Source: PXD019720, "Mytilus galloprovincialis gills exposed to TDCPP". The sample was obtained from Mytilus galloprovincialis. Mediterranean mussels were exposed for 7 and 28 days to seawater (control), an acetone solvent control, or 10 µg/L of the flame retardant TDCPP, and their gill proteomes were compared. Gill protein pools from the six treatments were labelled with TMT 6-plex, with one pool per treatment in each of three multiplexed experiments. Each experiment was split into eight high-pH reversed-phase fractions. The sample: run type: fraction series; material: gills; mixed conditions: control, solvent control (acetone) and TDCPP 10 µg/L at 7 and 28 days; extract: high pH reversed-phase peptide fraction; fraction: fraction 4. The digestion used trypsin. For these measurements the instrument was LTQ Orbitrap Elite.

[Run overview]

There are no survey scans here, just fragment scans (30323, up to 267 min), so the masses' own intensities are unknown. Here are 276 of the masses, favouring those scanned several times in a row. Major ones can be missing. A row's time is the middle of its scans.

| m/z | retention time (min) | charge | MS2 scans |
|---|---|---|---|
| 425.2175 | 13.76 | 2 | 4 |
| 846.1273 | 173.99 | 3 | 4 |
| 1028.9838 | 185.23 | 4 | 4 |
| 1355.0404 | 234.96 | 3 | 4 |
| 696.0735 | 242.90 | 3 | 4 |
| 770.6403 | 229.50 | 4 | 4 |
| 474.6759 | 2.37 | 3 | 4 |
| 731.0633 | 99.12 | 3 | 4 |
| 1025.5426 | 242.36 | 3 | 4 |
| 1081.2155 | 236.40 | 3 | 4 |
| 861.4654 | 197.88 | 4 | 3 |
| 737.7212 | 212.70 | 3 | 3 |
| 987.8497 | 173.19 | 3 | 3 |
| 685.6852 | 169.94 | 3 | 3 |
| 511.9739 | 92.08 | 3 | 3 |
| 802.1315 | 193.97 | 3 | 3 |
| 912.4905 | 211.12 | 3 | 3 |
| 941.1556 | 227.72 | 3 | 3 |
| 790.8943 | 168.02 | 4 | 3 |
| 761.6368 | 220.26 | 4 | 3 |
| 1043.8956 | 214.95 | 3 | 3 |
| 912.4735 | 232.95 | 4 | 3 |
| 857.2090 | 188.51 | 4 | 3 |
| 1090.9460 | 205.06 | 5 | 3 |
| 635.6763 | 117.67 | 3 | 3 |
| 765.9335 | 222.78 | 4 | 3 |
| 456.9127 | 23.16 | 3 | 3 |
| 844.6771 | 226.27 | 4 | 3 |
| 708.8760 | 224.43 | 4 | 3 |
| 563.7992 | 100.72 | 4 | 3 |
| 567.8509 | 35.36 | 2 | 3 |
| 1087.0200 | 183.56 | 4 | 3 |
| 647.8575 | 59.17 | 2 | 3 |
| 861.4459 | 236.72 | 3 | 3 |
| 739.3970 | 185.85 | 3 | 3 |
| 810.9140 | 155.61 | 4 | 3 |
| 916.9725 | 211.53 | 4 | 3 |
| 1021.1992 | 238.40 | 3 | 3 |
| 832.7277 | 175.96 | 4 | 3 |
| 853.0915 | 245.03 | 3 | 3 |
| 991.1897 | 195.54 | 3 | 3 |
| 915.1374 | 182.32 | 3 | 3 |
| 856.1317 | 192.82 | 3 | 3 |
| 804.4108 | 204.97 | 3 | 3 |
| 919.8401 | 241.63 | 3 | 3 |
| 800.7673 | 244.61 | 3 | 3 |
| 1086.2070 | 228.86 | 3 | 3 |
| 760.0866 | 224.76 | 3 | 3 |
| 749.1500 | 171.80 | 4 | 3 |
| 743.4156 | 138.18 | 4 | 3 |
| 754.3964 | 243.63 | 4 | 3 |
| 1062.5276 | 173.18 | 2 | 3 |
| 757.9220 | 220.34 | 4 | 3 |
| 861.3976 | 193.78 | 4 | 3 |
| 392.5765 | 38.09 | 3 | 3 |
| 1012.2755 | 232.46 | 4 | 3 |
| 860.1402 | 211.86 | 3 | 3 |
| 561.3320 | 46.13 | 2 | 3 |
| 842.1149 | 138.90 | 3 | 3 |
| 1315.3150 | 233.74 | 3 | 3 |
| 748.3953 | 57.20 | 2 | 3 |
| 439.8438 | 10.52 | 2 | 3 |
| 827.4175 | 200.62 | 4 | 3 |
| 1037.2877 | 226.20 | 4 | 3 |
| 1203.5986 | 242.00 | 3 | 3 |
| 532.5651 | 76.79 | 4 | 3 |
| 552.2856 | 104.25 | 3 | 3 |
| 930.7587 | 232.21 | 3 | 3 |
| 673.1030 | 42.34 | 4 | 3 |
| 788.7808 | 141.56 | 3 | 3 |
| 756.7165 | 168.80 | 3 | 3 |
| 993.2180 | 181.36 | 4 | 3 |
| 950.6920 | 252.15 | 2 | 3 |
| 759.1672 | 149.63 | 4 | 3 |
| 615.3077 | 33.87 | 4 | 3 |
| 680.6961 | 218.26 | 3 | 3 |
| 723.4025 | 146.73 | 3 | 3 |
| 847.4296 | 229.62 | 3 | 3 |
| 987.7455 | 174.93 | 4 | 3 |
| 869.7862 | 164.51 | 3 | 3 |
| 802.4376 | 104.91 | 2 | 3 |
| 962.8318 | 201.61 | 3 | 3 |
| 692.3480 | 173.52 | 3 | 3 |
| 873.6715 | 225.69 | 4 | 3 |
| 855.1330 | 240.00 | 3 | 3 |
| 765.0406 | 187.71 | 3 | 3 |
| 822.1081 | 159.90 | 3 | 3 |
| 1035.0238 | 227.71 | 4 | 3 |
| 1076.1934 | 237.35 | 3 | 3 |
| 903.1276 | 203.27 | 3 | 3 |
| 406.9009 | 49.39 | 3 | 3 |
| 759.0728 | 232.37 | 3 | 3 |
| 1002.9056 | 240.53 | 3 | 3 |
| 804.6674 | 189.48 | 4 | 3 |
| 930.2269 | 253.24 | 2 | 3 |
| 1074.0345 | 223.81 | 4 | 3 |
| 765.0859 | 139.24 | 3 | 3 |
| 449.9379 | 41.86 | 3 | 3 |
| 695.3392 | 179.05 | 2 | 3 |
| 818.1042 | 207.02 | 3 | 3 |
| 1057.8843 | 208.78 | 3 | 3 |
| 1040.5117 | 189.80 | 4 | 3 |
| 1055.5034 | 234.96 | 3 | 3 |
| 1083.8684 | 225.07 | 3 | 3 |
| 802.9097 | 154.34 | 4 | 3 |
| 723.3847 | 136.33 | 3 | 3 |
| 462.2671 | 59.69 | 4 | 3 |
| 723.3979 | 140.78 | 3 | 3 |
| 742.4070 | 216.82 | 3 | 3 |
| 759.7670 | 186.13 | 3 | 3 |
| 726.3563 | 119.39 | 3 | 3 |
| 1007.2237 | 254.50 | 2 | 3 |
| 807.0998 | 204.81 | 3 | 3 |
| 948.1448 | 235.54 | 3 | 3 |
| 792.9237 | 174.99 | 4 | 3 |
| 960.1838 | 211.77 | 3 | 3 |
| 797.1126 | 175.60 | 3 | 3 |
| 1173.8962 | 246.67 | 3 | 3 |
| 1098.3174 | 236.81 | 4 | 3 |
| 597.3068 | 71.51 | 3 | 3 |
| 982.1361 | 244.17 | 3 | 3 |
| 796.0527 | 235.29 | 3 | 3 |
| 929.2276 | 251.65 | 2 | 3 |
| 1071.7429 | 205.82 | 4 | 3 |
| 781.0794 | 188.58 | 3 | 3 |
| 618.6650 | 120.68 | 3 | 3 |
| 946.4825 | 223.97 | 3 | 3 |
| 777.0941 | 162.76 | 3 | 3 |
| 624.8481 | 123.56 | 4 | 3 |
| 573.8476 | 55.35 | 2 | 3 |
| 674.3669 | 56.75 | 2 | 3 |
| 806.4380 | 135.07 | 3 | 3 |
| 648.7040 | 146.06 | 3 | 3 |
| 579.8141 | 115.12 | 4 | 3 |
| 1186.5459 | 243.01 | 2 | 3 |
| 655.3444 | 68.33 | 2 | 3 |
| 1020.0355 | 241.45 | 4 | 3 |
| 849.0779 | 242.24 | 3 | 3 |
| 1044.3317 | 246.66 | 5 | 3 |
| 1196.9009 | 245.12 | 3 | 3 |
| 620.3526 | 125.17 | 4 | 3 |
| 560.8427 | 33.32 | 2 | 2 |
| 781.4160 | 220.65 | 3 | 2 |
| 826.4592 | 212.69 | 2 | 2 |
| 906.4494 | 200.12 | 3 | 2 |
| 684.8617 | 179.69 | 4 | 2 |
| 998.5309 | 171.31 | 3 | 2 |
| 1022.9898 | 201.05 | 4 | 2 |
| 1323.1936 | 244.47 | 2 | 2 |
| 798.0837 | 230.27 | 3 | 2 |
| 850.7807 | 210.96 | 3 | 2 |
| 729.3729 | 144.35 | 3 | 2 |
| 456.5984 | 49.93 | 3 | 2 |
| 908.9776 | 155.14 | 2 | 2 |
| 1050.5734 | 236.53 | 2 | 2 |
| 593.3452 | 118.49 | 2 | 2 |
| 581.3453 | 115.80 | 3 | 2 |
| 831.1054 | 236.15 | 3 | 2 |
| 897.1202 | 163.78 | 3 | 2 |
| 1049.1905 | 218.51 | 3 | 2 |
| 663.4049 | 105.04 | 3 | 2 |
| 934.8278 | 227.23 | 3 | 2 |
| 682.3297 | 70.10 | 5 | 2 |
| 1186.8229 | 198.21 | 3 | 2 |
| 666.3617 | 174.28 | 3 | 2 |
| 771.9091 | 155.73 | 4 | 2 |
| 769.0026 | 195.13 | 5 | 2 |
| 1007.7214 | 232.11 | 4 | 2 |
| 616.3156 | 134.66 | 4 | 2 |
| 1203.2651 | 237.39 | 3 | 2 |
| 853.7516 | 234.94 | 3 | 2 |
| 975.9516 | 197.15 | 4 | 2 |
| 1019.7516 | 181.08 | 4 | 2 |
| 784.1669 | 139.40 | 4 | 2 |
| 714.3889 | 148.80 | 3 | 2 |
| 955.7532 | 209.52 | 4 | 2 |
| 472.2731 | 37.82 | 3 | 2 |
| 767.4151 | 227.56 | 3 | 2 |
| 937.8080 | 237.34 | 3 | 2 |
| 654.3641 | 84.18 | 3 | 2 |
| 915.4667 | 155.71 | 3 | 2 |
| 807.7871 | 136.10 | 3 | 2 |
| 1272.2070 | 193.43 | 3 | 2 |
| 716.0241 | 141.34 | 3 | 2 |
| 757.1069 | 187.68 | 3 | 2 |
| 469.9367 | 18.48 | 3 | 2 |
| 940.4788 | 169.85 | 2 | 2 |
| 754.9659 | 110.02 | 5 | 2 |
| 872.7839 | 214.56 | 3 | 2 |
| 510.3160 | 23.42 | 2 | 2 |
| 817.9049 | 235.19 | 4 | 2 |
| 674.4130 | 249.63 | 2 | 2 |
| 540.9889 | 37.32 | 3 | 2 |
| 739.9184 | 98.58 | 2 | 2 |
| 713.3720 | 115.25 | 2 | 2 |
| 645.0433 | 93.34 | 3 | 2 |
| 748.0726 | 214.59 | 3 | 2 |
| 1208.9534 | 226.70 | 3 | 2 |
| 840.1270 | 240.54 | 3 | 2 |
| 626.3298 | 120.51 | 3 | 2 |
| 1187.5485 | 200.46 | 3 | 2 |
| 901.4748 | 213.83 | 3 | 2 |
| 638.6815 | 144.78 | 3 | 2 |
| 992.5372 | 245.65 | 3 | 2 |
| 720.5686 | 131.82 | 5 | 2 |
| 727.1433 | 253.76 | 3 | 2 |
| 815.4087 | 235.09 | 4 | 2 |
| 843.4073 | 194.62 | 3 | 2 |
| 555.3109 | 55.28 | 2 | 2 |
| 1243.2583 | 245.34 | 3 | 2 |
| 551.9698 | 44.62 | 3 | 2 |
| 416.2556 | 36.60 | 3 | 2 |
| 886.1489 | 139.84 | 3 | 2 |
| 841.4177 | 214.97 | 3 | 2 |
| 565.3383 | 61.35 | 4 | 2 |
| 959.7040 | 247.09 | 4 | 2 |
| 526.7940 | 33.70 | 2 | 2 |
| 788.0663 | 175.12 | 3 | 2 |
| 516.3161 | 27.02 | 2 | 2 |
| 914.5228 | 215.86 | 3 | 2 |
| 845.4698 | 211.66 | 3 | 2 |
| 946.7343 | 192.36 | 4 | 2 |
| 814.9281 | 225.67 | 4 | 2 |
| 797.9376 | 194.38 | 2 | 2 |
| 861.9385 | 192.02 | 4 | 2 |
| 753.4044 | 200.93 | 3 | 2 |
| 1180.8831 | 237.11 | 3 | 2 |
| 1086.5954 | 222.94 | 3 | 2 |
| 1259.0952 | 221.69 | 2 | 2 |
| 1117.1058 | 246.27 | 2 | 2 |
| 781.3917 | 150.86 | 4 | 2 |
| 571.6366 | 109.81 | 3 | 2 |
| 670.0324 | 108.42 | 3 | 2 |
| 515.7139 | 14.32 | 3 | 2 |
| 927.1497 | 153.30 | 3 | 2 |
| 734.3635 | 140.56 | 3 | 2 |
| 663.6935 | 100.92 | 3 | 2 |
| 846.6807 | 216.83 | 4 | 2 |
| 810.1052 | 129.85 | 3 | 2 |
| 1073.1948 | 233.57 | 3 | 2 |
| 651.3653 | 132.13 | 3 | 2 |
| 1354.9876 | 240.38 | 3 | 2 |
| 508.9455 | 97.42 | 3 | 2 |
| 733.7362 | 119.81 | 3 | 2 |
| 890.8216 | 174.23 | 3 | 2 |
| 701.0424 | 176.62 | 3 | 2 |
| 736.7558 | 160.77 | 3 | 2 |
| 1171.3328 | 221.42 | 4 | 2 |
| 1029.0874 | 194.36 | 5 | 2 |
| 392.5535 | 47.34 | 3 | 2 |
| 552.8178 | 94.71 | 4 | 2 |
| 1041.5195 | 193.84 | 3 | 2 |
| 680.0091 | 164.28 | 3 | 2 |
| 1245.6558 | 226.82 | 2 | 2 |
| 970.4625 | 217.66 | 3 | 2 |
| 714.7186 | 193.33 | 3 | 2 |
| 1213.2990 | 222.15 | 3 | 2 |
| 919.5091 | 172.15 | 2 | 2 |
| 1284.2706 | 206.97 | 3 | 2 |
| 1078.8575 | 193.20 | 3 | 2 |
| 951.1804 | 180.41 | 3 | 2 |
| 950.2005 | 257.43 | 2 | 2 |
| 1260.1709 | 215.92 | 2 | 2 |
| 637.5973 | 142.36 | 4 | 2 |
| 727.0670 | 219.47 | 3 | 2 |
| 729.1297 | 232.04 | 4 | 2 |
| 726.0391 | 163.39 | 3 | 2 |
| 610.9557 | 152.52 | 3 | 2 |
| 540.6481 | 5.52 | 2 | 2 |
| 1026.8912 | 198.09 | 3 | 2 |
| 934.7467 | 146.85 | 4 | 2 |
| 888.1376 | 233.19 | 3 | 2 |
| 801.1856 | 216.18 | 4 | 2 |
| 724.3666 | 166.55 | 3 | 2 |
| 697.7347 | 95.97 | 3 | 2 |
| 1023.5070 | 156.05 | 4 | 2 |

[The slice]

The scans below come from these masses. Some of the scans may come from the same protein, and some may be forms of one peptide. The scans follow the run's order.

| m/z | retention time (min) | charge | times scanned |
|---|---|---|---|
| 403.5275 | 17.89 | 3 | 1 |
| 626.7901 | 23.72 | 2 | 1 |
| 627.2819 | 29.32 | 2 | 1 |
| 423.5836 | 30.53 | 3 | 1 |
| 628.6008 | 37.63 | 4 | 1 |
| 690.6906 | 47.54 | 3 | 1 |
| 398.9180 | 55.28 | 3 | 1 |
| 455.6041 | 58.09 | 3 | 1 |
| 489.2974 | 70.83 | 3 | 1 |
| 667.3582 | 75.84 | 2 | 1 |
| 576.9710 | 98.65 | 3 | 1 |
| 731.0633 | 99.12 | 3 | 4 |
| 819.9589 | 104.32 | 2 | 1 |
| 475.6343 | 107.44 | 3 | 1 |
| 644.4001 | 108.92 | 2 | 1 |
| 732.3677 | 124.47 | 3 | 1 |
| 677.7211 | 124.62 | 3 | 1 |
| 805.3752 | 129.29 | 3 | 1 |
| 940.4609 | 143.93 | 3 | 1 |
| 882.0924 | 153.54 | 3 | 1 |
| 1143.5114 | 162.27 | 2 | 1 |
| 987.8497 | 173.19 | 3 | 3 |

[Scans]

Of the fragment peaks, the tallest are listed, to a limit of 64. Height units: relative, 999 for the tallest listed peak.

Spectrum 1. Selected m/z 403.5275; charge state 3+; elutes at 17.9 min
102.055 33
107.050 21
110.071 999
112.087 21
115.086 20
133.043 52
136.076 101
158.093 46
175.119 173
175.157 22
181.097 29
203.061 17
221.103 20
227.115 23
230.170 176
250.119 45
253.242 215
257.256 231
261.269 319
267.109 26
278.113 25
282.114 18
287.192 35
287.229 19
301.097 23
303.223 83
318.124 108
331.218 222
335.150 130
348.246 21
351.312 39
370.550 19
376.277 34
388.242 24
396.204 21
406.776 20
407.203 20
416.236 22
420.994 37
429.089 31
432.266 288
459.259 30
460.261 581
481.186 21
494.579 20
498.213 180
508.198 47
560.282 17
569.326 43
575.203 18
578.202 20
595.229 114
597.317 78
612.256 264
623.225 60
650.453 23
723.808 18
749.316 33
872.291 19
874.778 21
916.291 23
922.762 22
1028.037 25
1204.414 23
Annotation: 175.119 = y1 | 335.150 = y2 | 498.213 = y3 | 612.256 = y4 | 749.316 = y5 | 331.218 = b1 | 460.261 = b2 | 597.317 = b3 | 158.093 = y1-NH3 | 318.124 = y2-NH3 | 481.186 = y3-NH3 | 595.229 = y4-NH3 | 303.223 = a1 | 432.266 = a2 | 569.326 = a3 | 250.119 = internal NY-CO | 267.109 = internal EH | 278.113 = internal NY | 575.203 = internal HNYC[Carbamidomethyl] | 102.055 = imm E | 110.071 = imm H | 112.087 = imm R-NH3 | 133.043 = imm C(cam) | 136.076 = imm Y | 230.170 = whole tag
Sequence: [TMT6plex]-TEHNYC[Carbamidomethyl]R
Probability correct: 0.99
From: Uncharacterized protein (MGAL_10B067132, A0A8B6CJ24)

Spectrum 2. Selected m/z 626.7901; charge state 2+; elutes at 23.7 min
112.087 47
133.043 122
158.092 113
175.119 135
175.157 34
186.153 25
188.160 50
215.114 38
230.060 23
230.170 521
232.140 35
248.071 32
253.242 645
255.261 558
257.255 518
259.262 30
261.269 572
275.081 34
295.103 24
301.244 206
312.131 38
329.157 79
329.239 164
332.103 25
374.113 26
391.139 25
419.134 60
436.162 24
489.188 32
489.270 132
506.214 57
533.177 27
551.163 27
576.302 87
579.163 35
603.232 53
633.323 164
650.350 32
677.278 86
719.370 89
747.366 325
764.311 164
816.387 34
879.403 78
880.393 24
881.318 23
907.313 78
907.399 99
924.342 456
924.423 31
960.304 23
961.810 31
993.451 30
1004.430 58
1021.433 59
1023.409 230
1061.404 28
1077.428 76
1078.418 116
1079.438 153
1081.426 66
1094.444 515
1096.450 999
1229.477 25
Annotation: 175.119 = y1 | 232.140 = y2 | 506.214 = y4 | 677.278 = y6 | 764.311 = y7 | 924.342 = y8 | 329.239 = b1 | 489.270 = b2 | 576.302 = b3 | 633.323 = b4 | 747.366 = b5 | 907.399 = b6 | 1021.433 = b7 | 158.092 = y1-NH3 | 215.114 = y2-NH3 | 329.157 = y3-NH3 | 489.188 = y4-NH3 | 603.232 = y5-NH3 | 907.313 = y8-NH3 | 301.244 = a1 | 719.370 = a5 | 879.403 = a6 | 993.451 = a7 | 332.103 = internal GNC[Carbamidomethyl] | 419.134 = internal C[Carbamidomethyl]SGN | 112.087 = imm R-NH3 | 133.043 = imm C(cam) | 230.170 = whole tag
Sequence: [TMT6plex]-VC[Carbamidomethyl]SGNC[Carbamidomethyl]NGR
Probability correct: 0.99
From: Uncharacterized protein (AM593_04984, A0A3R5Q1G5)

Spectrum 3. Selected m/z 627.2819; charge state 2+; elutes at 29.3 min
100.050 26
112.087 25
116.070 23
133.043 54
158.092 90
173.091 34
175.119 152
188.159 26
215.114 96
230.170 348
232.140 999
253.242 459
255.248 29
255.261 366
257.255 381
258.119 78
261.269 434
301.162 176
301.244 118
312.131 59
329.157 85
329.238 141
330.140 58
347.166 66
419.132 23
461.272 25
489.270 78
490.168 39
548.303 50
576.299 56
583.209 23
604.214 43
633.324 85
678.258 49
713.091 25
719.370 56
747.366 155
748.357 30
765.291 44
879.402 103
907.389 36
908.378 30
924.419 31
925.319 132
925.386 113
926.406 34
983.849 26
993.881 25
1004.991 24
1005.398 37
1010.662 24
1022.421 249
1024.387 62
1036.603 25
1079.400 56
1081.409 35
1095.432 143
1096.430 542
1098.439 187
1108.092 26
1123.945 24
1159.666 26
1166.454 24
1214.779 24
Against scan 2, the neutral mass is about 0.98 Da heavier. Shared peaks include that scan's b1, b2, b3, b4, b5, b6, y1 and y2. Moved by the same mass: scan 2's b7 to 1022.421, y6 to 678.258, y7 to 765.291, y8 to 925.319.
Annotation: 175.119 = y1 | 232.140 = y2 | 347.166 = y3 | 678.258 = y6 | 765.291 = y7 | 925.319 = y8 | 329.238 = b1 | 489.270 = b2 | 576.299 = b3 | 633.324 = b4 | 747.366 = b5 | 907.389 = b6 | 1022.421 = b7 | 158.092 = y1-NH3 | 215.114 = y2-NH3 | 329.157 = y3-H2O | 330.140 = y3-NH3 | 490.168 = y4-NH3 | 604.214 = y5-NH3 | 1005.398 = b7-NH3 | 301.244 = a1 | 461.272 = a2 | 548.303 = a3 | 719.370 = a5 | 879.402 = a6 | 419.132 = internal C[Carbamidomethyl]SGN | 112.087 = imm R-NH3 | 133.043 = imm C(cam) | 230.170 = whole tag
Sequence: [TMT6plex]-VC[Carbamidomethyl]SGNC[Carbamidomethyl]N[Deamidated]GR
Probability correct: 0.99
From: Uncharacterized protein (AM593_04984, A0A3R5Q1G5)

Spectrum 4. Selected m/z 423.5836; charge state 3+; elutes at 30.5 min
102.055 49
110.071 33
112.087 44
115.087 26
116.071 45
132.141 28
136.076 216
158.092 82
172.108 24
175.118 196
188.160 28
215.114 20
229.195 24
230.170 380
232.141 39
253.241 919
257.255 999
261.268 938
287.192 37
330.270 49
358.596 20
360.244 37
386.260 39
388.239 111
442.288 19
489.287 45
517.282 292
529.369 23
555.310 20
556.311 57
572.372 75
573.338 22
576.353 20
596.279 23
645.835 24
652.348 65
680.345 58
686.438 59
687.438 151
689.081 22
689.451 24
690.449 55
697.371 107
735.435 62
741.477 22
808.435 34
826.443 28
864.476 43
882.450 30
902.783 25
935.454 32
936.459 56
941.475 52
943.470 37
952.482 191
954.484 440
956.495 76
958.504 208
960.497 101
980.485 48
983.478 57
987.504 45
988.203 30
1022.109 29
Annotation: 175.118 = y1 | 232.141 = y2 | 287.192 = b1 | 388.239 = b2 | 517.282 = b3 | 680.345 = b4 | 158.092 = y1-NH3 | 215.114 = y2-NH3 | 572.372 = y3-NH3 | 735.435 = y4-NH3 | 864.476 = y5-NH3 | 360.244 = a2 | 489.287 = a3 | 652.348 = a4 | 102.055 = imm E | 112.087 = imm R-NH3 | 136.076 = imm Y | 230.170 = whole tag
Sequence: [TMT6plex]-GTEYK[TMT6plex]GR
Probability correct: 0.90
From: Uncharacterized protein (MGAL_10B067132, A0A8B6CJ24)

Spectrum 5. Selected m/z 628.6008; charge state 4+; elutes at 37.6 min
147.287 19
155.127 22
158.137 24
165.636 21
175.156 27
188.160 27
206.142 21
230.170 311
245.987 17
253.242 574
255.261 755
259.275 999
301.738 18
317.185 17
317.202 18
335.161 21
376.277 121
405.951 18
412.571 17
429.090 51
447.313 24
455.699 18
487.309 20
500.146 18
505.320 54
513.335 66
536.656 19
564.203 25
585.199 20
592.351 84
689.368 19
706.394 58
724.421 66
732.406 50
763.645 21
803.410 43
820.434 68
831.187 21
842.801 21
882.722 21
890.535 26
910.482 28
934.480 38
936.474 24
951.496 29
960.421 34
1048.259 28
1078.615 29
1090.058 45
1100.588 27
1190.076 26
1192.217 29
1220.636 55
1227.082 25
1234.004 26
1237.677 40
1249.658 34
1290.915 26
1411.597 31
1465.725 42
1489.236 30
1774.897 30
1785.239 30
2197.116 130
Annotation: 376.277 = y1 | 505.320 = y2 | 592.351 = y3 | 706.394 = y4 | 820.434 = y5 | 934.480 = y6 | 732.406 = y13^3+ | 317.202 = b1 | 890.535 = b4 | 487.309 = y2-H2O | 689.368 = y4-NH3 | 803.410 = y5-NH3 | 230.170 = whole tag
Sequence: [TMT6plex]-SK[TMT6plex]TDSENK[TMT6plex]NNNSEK[TMT6plex]
Probability correct: 0.90
From: Coiled-coil domain-containing protein 181 (MGAL_10B032529, A0A8B6CN81)

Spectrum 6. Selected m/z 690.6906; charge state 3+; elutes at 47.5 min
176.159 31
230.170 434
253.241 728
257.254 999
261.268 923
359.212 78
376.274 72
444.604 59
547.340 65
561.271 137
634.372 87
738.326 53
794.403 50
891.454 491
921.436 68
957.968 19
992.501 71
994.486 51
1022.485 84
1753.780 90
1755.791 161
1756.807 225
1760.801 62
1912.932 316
Annotation: 376.274 = y1 | 547.340 = y3 | 634.372 = y4 | 794.403 = y5 | 891.454 = y6 | 992.501 = y7 | 359.212 = b1 | 561.271 = b3 | 230.170 = whole tag
Sequence: [TMT6plex]-ESDC[Carbamidomethyl]K[TMT6plex]TPC[Carbamidomethyl]SGNK[TMT6plex]
Probability correct: 0.99
From: Uncharacterized protein (MGAL_10B067132, A0A8B6CJ24)

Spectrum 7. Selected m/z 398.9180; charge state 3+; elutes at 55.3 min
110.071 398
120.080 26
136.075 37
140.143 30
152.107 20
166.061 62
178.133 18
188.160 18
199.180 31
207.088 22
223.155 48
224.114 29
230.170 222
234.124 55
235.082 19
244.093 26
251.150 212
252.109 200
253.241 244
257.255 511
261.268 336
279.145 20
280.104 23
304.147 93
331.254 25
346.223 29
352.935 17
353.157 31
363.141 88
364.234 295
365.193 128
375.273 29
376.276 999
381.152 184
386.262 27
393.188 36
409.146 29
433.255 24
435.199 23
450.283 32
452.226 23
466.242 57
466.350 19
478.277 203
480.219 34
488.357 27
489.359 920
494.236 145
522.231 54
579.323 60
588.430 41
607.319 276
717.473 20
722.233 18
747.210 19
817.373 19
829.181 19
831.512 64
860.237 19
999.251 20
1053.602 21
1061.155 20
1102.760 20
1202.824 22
Annotation: 376.276 = y1 | 489.359 = y2 | 588.430 = y3 | 717.473 = y4 | 831.512 = y5 | 364.234 = b3 | 478.277 = b4 | 607.319 = b5 | 346.223 = b3-H2O | 199.180 = a2 | 450.283 = a4 | 579.323 = a5 | 223.155 = internal LH-CO | 224.114 = internal HN-CO | 244.093 = internal NE | 251.150 = internal LH | 252.109 = internal HN | 363.141 = internal HNE-H2O | 365.193 = internal LHN | 381.152 = internal HNE | 480.219 = internal HNEV | 494.236 = internal LHNE | 110.071 = imm H | 230.170 = whole tag
Sequence: ILHNEVLK[TMT6plex]
Probability correct: 0.85
Other possibilities: IHLNEVLK[TMT6plex] (0.10)
These differ by one swap of neighbours.
From: a variant or close relative of Uncharacterized protein (MGAL_10B067132, A0A8B6CJ24)

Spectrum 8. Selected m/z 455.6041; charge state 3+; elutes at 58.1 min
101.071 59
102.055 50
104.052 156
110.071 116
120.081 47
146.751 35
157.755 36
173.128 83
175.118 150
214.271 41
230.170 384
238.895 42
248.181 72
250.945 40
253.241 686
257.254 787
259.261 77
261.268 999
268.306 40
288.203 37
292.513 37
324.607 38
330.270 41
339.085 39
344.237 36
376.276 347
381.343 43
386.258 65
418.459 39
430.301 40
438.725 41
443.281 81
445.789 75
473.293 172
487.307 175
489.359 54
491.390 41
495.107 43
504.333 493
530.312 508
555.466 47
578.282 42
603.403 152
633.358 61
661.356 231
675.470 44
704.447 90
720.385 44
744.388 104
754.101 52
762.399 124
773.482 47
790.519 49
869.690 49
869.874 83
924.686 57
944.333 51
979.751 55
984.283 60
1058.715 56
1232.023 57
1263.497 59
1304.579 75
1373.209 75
Annotation: 376.276 = y1 | 504.333 = y2 | 603.403 = y3 | 704.447 = y4 | 473.293 = b2 | 530.312 = b3 | 661.356 = b4 | 762.399 = b5 | 487.307 = y2-NH3 | 744.388 = b5-H2O | 633.358 = a4 | 101.071 = imm Q | 104.052 = imm M | 230.170 = whole tag
Sequence: DK[TMT6plex]GMTVQK[TMT6plex]
Probability correct: 0.99
From: Uncharacterized protein (MGAL_10B067132, A0A8B6CJ24)

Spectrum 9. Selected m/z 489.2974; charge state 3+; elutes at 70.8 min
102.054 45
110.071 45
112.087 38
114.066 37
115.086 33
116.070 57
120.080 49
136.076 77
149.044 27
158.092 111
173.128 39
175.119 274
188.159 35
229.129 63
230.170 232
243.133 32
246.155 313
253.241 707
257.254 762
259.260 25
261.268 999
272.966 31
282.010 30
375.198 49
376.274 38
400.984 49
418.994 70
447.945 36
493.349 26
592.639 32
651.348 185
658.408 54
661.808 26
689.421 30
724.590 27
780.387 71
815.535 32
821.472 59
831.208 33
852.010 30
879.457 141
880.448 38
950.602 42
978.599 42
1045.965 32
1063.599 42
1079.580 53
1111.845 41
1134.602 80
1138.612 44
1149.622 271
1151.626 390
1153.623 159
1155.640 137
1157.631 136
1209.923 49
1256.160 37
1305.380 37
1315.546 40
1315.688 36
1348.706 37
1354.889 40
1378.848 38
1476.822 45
Annotation: 175.119 = y1 | 246.155 = y2 | 375.198 = y3 | 651.348 = y5 | 780.387 = y6 | 879.457 = y7 | 815.535 = b3 | 978.599 = b4 | 158.092 = y1-NH3 | 229.129 = y2-NH3 | 950.602 = a4 | 102.054 = imm E | 112.087 = imm R-NH3 | 136.076 = imm Y | 230.170 = whole tag
Sequence: [TMT6plex]-K[TMT6plex]VEYIEAR
Probability correct: 0.99
From: Chromosome 3 open reading frame 10 (MGAL_10B048855, A0A8B6G0E0)

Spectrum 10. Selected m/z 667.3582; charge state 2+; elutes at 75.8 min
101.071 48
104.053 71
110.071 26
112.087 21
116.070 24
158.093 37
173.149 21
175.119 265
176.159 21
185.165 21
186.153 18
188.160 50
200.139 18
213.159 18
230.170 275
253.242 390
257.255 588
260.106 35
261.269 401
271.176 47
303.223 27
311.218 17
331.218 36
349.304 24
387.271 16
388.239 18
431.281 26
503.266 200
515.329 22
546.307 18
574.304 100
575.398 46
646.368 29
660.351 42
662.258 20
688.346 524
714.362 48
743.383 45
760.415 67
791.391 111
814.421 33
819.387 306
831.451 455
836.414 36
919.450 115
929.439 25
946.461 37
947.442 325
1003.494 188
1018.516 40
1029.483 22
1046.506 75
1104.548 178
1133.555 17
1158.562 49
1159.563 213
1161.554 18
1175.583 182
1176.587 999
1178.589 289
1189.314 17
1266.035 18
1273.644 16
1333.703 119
Annotation: nothing assigned
Sequence: unassigned

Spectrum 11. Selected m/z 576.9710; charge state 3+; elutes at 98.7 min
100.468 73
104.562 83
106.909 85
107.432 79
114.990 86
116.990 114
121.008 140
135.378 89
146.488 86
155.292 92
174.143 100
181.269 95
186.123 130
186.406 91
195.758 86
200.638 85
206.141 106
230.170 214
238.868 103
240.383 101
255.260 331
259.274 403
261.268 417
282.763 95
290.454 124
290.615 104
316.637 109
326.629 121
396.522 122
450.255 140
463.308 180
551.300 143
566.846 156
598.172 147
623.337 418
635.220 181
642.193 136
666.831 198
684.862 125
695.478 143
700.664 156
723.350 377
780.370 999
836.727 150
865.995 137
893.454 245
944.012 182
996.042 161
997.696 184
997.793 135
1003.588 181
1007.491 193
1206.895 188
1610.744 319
Annotation: 463.308 = y2 | 623.337 = y3 | 450.255 = b2 | 551.300 = b3 | 723.350 = b5 | 780.370 = b6 | 893.454 = b7 | 1007.491 = b8 | 230.170 = whole tag
Sequence: [TMT6plex]-GYTGDGINVC[Carbamidomethyl]SK[TMT6plex]
Probability correct: 0.99
From: Uncharacterized protein (MGAL_10B067132, A0A8B6CJ24)

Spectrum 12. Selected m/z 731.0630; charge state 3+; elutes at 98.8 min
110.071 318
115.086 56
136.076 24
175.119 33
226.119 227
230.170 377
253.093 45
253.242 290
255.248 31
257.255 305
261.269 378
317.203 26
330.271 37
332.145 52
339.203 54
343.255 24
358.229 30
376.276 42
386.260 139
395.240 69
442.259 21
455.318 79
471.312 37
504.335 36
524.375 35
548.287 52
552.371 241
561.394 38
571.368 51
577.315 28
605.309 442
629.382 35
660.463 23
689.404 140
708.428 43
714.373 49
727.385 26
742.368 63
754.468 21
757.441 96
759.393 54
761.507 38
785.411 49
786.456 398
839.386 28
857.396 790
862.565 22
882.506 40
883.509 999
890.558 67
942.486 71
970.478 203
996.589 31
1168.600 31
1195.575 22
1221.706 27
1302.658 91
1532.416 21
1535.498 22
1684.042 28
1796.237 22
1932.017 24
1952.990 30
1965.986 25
Annotation: 332.145 = y3 | 689.404 = y4 | 786.456 = y5 | 883.509 = y6 | 442.259 = y6^2+ | 996.589 = y7 | 1221.706 = y9 | 317.203 = b1 | 548.287 = b4 | 605.309 = b5 | 742.368 = b6 | 857.396 = b7 | 970.478 = b8 | 839.386 = b7-H2O | 577.315 = a5 | 714.373 = a6 | 942.486 = a8 | 226.119 = internal PQ | 253.093 = internal HD | 339.203 = internal LPQ | 455.318 = internal PK[TMT6plex] | 552.371 = internal PPK[TMT6plex] | 110.071 = imm H | 230.170 = whole tag
Sequence: [TMT6plex]-SSGSGHDLPQLPPK[TMT6plex]PSE
Probability correct: 0.99
From: Uncharacterized protein (AM593_04984, A0A3R5Q1G5)

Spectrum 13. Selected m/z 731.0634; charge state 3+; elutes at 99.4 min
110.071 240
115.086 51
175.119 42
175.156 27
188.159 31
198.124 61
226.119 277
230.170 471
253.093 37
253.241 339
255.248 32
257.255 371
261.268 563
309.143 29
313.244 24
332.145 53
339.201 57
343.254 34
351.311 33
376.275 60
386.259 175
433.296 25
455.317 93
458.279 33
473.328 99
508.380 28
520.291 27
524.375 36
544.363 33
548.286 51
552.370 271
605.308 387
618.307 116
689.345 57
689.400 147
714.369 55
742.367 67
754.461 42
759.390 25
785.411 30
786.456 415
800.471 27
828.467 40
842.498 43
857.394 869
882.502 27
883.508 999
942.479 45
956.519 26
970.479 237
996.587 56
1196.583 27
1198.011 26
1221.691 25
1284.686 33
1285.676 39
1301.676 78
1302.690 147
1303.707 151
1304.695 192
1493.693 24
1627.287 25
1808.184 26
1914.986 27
Same precursor as scan 12. The peaks in common include scan 12's b6, b7, b8, y3, y4, y5, y6 and y7.
Annotation: 332.145 = y3 | 689.400 = y4 | 786.456 = y5 | 883.508 = y6 | 996.587 = y7 | 548.286 = b4 | 605.308 = b5 | 742.367 = b6 | 857.394 = b7 | 970.479 = b8 | 520.291 = a4 | 714.369 = a6 | 942.479 = a8 | 198.124 = internal PQ-CO | 226.119 = internal PQ | 253.093 = internal HD | 339.201 = internal LPQ | 455.317 = internal PK[TMT6plex] | 552.370 = internal PPK[TMT6plex] | 110.071 = imm H | 230.170 = whole tag
Sequence: [TMT6plex]-SSGSGHDLPQLPPK[TMT6plex]PSE
Probability correct: 0.99
From: Uncharacterized protein (AM593_04984, A0A3R5Q1G5)

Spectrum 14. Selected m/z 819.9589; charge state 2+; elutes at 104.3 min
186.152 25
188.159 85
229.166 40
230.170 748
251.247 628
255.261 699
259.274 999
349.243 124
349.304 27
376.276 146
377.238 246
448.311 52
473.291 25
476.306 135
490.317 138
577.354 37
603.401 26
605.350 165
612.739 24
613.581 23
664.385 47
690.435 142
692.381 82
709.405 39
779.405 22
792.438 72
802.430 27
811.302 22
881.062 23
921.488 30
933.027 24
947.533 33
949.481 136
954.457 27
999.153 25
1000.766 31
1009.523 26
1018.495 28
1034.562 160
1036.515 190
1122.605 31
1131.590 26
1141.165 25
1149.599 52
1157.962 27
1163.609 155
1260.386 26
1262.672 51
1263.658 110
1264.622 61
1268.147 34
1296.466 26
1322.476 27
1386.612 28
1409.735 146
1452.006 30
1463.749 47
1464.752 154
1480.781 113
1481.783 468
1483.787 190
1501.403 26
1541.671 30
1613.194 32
Annotation: 376.276 = y1 | 490.317 = y2 | 603.401 = y3 | 690.435 = y4 | 947.533 = y6 | 1034.562 = y7 | 1163.609 = y8 | 1262.672 = y9 | 377.238 = b1 | 476.306 = b2 | 605.350 = b3 | 692.381 = b4 | 949.481 = b6 | 1036.515 = b7 | 1149.599 = b8 | 473.291 = y2-NH3 | 802.430 = b5-H2O | 1018.495 = b7-H2O | 1131.590 = b8-H2O | 349.243 = a1 | 448.311 = a2 | 577.354 = a3 | 664.385 = a4 | 921.488 = a6 | 230.170 = whole tag
Sequence: [TMT6plex]-FVESQESLNK[TMT6plex]
Probability correct: 0.99
From: Prefoldin alpha subunit (MGAL_10B011075, A0A8B6E471)

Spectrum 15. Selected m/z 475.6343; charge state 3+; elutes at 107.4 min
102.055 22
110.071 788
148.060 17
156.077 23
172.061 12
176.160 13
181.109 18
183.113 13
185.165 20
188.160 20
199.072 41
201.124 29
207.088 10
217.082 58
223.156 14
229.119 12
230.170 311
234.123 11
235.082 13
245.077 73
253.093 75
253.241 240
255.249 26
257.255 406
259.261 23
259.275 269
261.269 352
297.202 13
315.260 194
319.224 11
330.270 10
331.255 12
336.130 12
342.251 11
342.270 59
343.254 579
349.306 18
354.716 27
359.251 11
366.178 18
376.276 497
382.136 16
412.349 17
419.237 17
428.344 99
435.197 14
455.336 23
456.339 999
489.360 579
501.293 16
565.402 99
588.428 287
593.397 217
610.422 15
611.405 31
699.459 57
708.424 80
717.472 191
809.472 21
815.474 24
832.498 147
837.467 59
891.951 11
Against scan 7, this peptide measures about 230.15 Da heavier. Shared peaks include that scan's y1, y2, y3 and y4. Moved by the same mass: that scan's b4 to 708.424, b5 to 837.467.
Annotation: 376.276 = y1 | 489.360 = y2 | 588.428 = y3 | 717.472 = y4 | 832.498 = y5 | 343.254 = b1 | 456.339 = b2 | 593.397 = b3 | 297.202 = b3^2+ | 708.424 = b4 | 354.716 = b4^2+ | 837.467 = b5 | 419.237 = b5^2+ | 359.251 = y1-NH3 | 699.459 = y4-H2O | 815.474 = y5-NH3 | 315.260 = a1 | 428.344 = a2 | 565.402 = a3 | 809.472 = a5 | 201.124 = internal EV-CO | 217.082 = internal N[Deamidated]E-CO | 229.119 = internal EV | 245.077 = internal N[Deamidated]E | 253.093 = internal HN[Deamidated] | 366.178 = internal LHN[Deamidated] | 382.136 = internal HN[Deamidated]E | 102.055 = imm E | 110.071 = imm H | 230.170 = whole tag
Sequence: [TMT6plex]-ILHN[Deamidated]EVLK[TMT6plex]
Probability correct: 0.99
From: a variant or close relative of Uncharacterized protein (MGAL_10B067132, A0A8B6CJ24)

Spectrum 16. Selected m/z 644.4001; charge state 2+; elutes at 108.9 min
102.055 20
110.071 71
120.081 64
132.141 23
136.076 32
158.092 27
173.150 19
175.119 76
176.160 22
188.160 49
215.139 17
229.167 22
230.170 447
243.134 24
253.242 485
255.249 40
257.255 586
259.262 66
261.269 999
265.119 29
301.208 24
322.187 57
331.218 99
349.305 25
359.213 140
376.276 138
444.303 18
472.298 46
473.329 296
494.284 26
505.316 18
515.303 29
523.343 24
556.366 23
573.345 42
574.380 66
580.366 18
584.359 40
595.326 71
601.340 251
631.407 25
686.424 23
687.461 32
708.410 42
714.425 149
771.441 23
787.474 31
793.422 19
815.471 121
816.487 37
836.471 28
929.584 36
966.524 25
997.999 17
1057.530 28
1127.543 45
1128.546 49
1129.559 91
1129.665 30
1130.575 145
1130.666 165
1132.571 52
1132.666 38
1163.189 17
Annotation: 376.276 = y1 | 473.329 = y2 | 574.380 = y3 | 687.461 = y4 | 929.584 = y6 | 359.213 = b1 | 472.298 = b2 | 601.340 = b3 | 714.425 = b4 | 815.471 = b5 | 556.366 = y3-H2O | 331.218 = a1 | 444.303 = a2 | 573.345 = a3 | 787.474 = a5 | 102.055 = imm E | 230.170 = whole tag
Sequence: [TMT6plex]-ELELTPK[TMT6plex]
Probability correct: 0.99
From: WW domain-containing oxidoreductase (MGAL_10B046487, A0A8B6H8S3)

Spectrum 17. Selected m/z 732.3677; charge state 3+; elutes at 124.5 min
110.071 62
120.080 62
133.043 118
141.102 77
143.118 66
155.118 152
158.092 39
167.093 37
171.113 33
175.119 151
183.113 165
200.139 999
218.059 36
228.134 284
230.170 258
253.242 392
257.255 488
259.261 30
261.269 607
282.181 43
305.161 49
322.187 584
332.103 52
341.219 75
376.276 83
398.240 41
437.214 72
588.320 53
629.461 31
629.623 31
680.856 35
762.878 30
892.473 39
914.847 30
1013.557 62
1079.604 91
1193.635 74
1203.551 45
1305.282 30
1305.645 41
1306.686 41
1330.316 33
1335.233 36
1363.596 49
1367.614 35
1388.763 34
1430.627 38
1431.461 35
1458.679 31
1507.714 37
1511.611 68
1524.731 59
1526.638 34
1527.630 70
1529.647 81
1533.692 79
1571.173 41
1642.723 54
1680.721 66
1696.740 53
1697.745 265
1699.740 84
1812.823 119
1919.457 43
Annotation: 175.119 = y1 | 322.187 = y2 | 437.214 = y3 | 1079.604 = y7 | 1524.731 = y11 | 762.878 = y11^2+ | 228.134 = b2 | 341.219 = b3 | 398.240 = b4 | 158.092 = y1-NH3 | 305.161 = y2-NH3 | 892.473 = y5-NH3 | 588.320 = y8-H2O^2+ | 1507.714 = y11-NH3 | 200.139 = a2 | 332.103 = internal C[Carbamidomethyl]GN | 120.080 = imm F | 133.043 = imm C(cam) | 230.170 = whole tag
Sequence: NLIGLC[Carbamidomethyl]GNC[Carbamidomethyl]NGIK[TMT6plex]DDFR
Probability correct: 0.99
From: Uncharacterized protein (MGAL_10B067132, A0A8B6CJ24)

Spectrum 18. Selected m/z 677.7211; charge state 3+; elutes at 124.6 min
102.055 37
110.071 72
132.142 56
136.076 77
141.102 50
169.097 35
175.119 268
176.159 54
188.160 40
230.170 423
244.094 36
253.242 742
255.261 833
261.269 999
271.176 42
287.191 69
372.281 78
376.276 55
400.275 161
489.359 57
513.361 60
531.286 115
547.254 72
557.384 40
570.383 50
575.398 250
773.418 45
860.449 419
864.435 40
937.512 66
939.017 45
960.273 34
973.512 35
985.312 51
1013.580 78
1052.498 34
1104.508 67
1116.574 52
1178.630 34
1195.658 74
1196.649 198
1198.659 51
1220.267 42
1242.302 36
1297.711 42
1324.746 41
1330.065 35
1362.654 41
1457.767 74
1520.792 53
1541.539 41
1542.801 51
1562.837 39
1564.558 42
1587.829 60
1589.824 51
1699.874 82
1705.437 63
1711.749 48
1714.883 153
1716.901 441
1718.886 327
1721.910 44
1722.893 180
Annotation: 175.119 = y1 | 531.286 = y4 | 773.418 = y6 | 860.449 = y7 | 1104.508 = y9 | 287.191 = b1 | 400.275 = b2 | 513.361 = b3 | 570.383 = b4 | 271.176 = y2-NH3 | 372.281 = a2 | 102.055 = imm E | 230.170 = whole tag
Sequence: [TMT6plex]-GLLGK[TMT6plex]EDSLENEIR
Probability correct: 0.99
From: Calcium/calmodulin-dependent protein kinase I (MGAL_10B047598, A0A8B6FF29)

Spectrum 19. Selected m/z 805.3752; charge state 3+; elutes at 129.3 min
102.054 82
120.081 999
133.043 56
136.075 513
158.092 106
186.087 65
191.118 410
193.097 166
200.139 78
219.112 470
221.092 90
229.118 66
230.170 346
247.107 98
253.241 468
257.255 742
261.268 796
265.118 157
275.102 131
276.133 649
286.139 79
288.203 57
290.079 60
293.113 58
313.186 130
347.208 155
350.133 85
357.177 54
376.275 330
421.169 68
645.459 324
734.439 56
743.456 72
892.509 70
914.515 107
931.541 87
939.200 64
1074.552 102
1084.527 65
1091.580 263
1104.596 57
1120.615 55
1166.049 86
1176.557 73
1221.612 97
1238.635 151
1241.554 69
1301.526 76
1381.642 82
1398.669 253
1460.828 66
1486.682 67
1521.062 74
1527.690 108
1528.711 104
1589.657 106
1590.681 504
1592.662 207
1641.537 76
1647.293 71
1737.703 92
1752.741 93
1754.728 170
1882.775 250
Annotation: 376.275 = y1 | 645.459 = y3 | 931.541 = y6 | 1091.580 = y7 | 1398.669 = y9 | 219.112 = b2 | 276.133 = b3 | 743.456 = y4-NH3 | 914.515 = y6-NH3 | 1074.552 = y7-NH3 | 1221.612 = y8-NH3 | 1381.642 = y9-NH3 | 191.118 = a2 | 193.097 = internal YG-CO | 221.092 = internal YG | 229.118 = internal VE | 265.118 = internal EY-CO | 275.102 = internal EY-H2O | 286.139 = internal GVE | 290.079 = internal EC[Carbamidomethyl] | 293.113 = internal EY | 350.133 = internal EYG | 357.177 = internal AGVE | 102.054 = imm E | 120.081 = imm F | 133.043 = imm C(cam) | 136.075 = imm Y | 230.170 = whole tag
Sequence: FAGVEYGYEC[Carbamidomethyl]FC[Carbamidomethyl]GNDLRK[TMT6plex]
Probability correct: 0.99
From: a variant or close relative of Uncharacterized protein (MGAL_10B067132, A0A8B6CJ24)

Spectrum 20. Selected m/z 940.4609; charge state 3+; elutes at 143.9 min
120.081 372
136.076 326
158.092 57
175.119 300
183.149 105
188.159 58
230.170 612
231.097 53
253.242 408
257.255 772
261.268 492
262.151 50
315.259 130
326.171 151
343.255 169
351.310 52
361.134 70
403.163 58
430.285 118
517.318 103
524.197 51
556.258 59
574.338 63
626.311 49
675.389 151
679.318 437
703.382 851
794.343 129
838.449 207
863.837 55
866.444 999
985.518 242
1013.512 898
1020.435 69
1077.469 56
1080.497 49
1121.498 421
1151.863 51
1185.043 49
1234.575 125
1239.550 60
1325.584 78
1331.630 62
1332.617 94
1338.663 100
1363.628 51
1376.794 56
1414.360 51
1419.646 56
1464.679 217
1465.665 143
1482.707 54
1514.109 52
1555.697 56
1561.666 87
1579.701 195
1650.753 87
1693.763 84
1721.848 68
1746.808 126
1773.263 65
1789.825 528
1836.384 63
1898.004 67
Annotation: 175.119 = y1 | 262.151 = y2 | 679.318 = y6 | 794.343 = y7 | 626.311 = y11^2+ | 343.255 = b1 | 430.285 = b2 | 517.318 = b3 | 574.338 = b4 | 703.382 = b5 | 866.444 = b6 | 1013.512 = b7 | 158.092 = y1-NH3 | 1121.498 = y10-NH3 | 1234.575 = y11-NH3 | 1363.628 = y12-NH3 | 1464.679 = y13-NH3 | 1579.701 = y14-NH3 | 1789.825 = y16-NH3 | 315.259 = a1 | 675.389 = a5 | 838.449 = a6 | 985.518 = a7 | 231.097 = internal TE | 326.171 = internal PID | 361.134 = internal SSGE | 556.258 = internal PIDTE | 120.081 = imm F | 136.076 = imm Y | 230.170 = whole tag
Sequence: [TMT6plex]-LSSGEYFPIDTEITSRDC[Carbamidomethyl]GTVSR
Probability correct: 0.99
From: Uncharacterized protein (MGAL_10B067132, A0A8B6CJ24)

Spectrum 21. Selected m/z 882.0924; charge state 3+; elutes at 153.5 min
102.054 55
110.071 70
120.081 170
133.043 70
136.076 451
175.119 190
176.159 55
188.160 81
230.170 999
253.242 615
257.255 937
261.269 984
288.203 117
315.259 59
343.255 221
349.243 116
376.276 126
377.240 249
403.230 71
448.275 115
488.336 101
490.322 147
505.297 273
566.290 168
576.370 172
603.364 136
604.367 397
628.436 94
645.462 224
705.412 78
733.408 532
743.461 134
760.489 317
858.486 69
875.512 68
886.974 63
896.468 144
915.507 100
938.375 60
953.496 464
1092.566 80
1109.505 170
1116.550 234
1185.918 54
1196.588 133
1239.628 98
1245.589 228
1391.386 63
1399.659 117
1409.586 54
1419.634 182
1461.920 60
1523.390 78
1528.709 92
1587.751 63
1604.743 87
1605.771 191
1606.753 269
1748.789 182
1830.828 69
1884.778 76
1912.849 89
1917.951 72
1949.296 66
Annotation: 376.276 = y1 | 645.462 = y3 | 760.489 = y4 | 875.512 = y5 | 1092.566 = y7 | 1239.628 = y8 | 1399.659 = y9 | 1528.709 = y10 | 1748.789 = y12 | 377.240 = b1 | 448.275 = b2 | 505.297 = b3 | 604.367 = b4 | 733.408 = b5 | 896.468 = b6 | 953.496 = b7 | 1116.550 = b8 | 1245.589 = b9 | 1884.778 = b14 | 628.436 = y3-NH3 | 743.461 = y4-NH3 | 858.486 = y5-NH3 | 915.507 = y6-NH3 | 349.243 = a1 | 576.370 = a4 | 705.412 = a5 | 102.054 = imm E | 120.081 = imm F | 133.043 = imm C(cam) | 136.076 = imm Y | 230.170 = whole tag
Sequence: [TMT6plex]-FAGVEYGYEC[Carbamidomethyl]FC[Carbamidomethyl]GN[Deamidated]DLRK[TMT6plex]
Probability correct: 0.99
From: a variant or close relative of Uncharacterized protein (MGAL_10B067132, A0A8B6CJ24)

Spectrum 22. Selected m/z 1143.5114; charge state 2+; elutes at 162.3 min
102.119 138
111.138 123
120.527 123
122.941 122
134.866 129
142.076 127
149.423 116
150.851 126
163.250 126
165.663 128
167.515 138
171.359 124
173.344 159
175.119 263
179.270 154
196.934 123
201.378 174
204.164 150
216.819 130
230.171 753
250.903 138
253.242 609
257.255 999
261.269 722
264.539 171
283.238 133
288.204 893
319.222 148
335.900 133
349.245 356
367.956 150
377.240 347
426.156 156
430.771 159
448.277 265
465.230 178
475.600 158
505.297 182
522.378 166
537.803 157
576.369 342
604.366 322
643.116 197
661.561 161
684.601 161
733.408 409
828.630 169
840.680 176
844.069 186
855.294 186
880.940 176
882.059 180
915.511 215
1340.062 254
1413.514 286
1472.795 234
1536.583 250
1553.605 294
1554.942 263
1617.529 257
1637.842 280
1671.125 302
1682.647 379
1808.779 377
Relative to scan 21, the neutral mass is about 358.25 Da lighter. The peaks in common include that scan's b1, b2, b3, b4 and b5.
Annotation: 175.119 = y1 | 288.204 = y2 | 1553.605 = y12 | 1682.647 = y13 | 377.240 = b1 | 448.277 = b2 | 505.297 = b3 | 604.366 = b4 | 733.408 = b5 | 1536.583 = y12-NH3 | 349.245 = a1 | 576.369 = a4 | 230.171 = whole tag
Sequence: [TMT6plex]-FAGVEYGYEC[Carbamidomethyl]FC[Carbamidomethyl]GNDLR
Probability correct: 0.90
From: a variant or close relative of Uncharacterized protein (MGAL_10B067132, A0A8B6CJ24)

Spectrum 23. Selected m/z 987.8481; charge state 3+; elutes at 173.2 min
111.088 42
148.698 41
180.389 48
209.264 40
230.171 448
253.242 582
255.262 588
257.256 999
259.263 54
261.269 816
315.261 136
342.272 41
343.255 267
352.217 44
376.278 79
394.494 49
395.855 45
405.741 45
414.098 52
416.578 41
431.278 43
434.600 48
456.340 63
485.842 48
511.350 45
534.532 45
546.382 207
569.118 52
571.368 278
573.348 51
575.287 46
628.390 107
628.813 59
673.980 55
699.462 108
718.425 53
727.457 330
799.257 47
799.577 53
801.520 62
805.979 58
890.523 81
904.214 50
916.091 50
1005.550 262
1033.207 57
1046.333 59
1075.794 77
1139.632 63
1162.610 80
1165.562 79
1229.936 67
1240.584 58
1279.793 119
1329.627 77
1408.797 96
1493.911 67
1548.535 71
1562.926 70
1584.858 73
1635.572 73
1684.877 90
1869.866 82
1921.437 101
Annotation: 376.278 = y1 | 546.382 = y3 | 1279.793 = y8 | 343.255 = b1 | 456.340 = b2 | 571.368 = b3 | 628.390 = b4 | 727.457 = b5 | 890.523 = b6 | 1005.550 = b7 | 315.261 = a1 | 699.462 = a5 | 230.171 = whole tag
Sequence: [TMT6plex]-ILN[Deamidated]GVYDC[Carbamidomethyl]VC[Carbamidomethyl]EEGFK[TMT6plex]GDGIK[TMT6plex]
Probability correct: 0.99
From: Uncharacterized protein (MGAL_10B067132, A0A8B6CJ24)

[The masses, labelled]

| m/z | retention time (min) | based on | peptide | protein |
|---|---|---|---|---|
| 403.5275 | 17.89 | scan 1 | [TMT6plex]-TEHNYC[Carbamidomethyl]R | Uncharacterized protein (A0A8B6CJ24) |
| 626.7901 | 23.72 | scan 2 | [TMT6plex]-VC[Carbamidomethyl]SGNC[Carbamidomethyl]NGR | Uncharacterized protein (A0A3R5Q1G5) |
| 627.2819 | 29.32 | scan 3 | [TMT6plex]-VC[Carbamidomethyl]SGNC[Carbamidomethyl]N[Deamidated]GR | Uncharacterized protein (A0A3R5Q1G5) |
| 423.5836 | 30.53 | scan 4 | [TMT6plex]-GTEYK[TMT6plex]GR | Uncharacterized protein (A0A8B6CJ24) |
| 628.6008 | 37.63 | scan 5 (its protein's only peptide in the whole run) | [TMT6plex]-SK[TMT6plex]TDSENK[TMT6plex]NNNSEK[TMT6plex] | Coiled-coil domain-containing protein 181 (A0A8B6CN81) (rests on one peptide) |
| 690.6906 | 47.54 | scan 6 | [TMT6plex]-ESDC[Carbamidomethyl]K[TMT6plex]TPC[Carbamidomethyl]SGNK[TMT6plex] | Uncharacterized protein (A0A8B6CJ24) |
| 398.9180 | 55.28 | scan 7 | ILHNEVLK[TMT6plex] | a variant or close relative of Uncharacterized protein (A0A8B6CJ24) |
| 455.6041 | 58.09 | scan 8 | DK[TMT6plex]GMTVQK[TMT6plex] | Uncharacterized protein (A0A8B6CJ24) |
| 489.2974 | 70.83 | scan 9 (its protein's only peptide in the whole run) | [TMT6plex]-K[TMT6plex]VEYIEAR | Chromosome 3 open reading frame 10 (A0A8B6G0E0) (rests on one peptide) |
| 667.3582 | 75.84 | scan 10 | unassigned | - |
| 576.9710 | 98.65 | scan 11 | [TMT6plex]-GYTGDGINVC[Carbamidomethyl]SK[TMT6plex] | Uncharacterized protein (A0A8B6CJ24) |
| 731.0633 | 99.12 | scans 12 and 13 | [TMT6plex]-SSGSGHDLPQLPPK[TMT6plex]PSE | Uncharacterized protein (A0A3R5Q1G5) |
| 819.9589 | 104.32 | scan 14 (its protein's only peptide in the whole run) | [TMT6plex]-FVESQESLNK[TMT6plex] | Prefoldin alpha subunit (A0A8B6E471) (rests on one peptide) |
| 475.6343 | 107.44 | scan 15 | [TMT6plex]-ILHN[Deamidated]EVLK[TMT6plex] | a variant or close relative of Uncharacterized protein (A0A8B6CJ24) |
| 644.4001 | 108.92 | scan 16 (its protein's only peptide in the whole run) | [TMT6plex]-ELELTPK[TMT6plex] | WW domain-containing oxidoreductase (A0A8B6H8S3) (rests on one peptide) |
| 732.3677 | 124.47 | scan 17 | NLIGLC[Carbamidomethyl]GNC[Carbamidomethyl]NGIK[TMT6plex]DDFR | Uncharacterized protein (A0A8B6CJ24) |
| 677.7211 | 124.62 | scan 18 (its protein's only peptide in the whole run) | [TMT6plex]-GLLGK[TMT6plex]EDSLENEIR | Calcium/calmodulin-dependent protein kinase I (A0A8B6FF29) (rests on one peptide) |
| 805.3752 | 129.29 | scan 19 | FAGVEYGYEC[Carbamidomethyl]FC[Carbamidomethyl]GNDLRK[TMT6plex] | a variant or close relative of Uncharacterized protein (A0A8B6CJ24) |
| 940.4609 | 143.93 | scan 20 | [TMT6plex]-LSSGEYFPIDTEITSRDC[Carbamidomethyl]GTVSR | Uncharacterized protein (A0A8B6CJ24) |
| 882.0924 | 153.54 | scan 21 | [TMT6plex]-FAGVEYGYEC[Carbamidomethyl]FC[Carbamidomethyl]GN[Deamidated]DLRK[TMT6plex] | a variant or close relative of Uncharacterized protein (A0A8B6CJ24) |
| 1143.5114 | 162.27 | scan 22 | [TMT6plex]-FAGVEYGYEC[Carbamidomethyl]FC[Carbamidomethyl]GNDLR | a variant or close relative of Uncharacterized protein (A0A8B6CJ24) |
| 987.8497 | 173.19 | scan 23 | [TMT6plex]-ILN[Deamidated]GVYDC[Carbamidomethyl]VC[Carbamidomethyl]EEGFK[TMT6plex]GDGIK[TMT6plex] | Uncharacterized protein (A0A8B6CJ24) |

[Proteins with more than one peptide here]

- Scans 1, 4, 6, 7, 8, 11, 15, 17, 19, 20, 21, 22 and 23: 11 peptides of Uncharacterized protein (MGAL_10B067132, A0A8B6CJ24) or of its close relatives.
- Scans 2, 3, 12 and 13: 2 peptides of Uncharacterized protein (AM593_04984, A0A3R5Q1G5). These scans cover residues 68-76 and 128-144 of its 175 residues.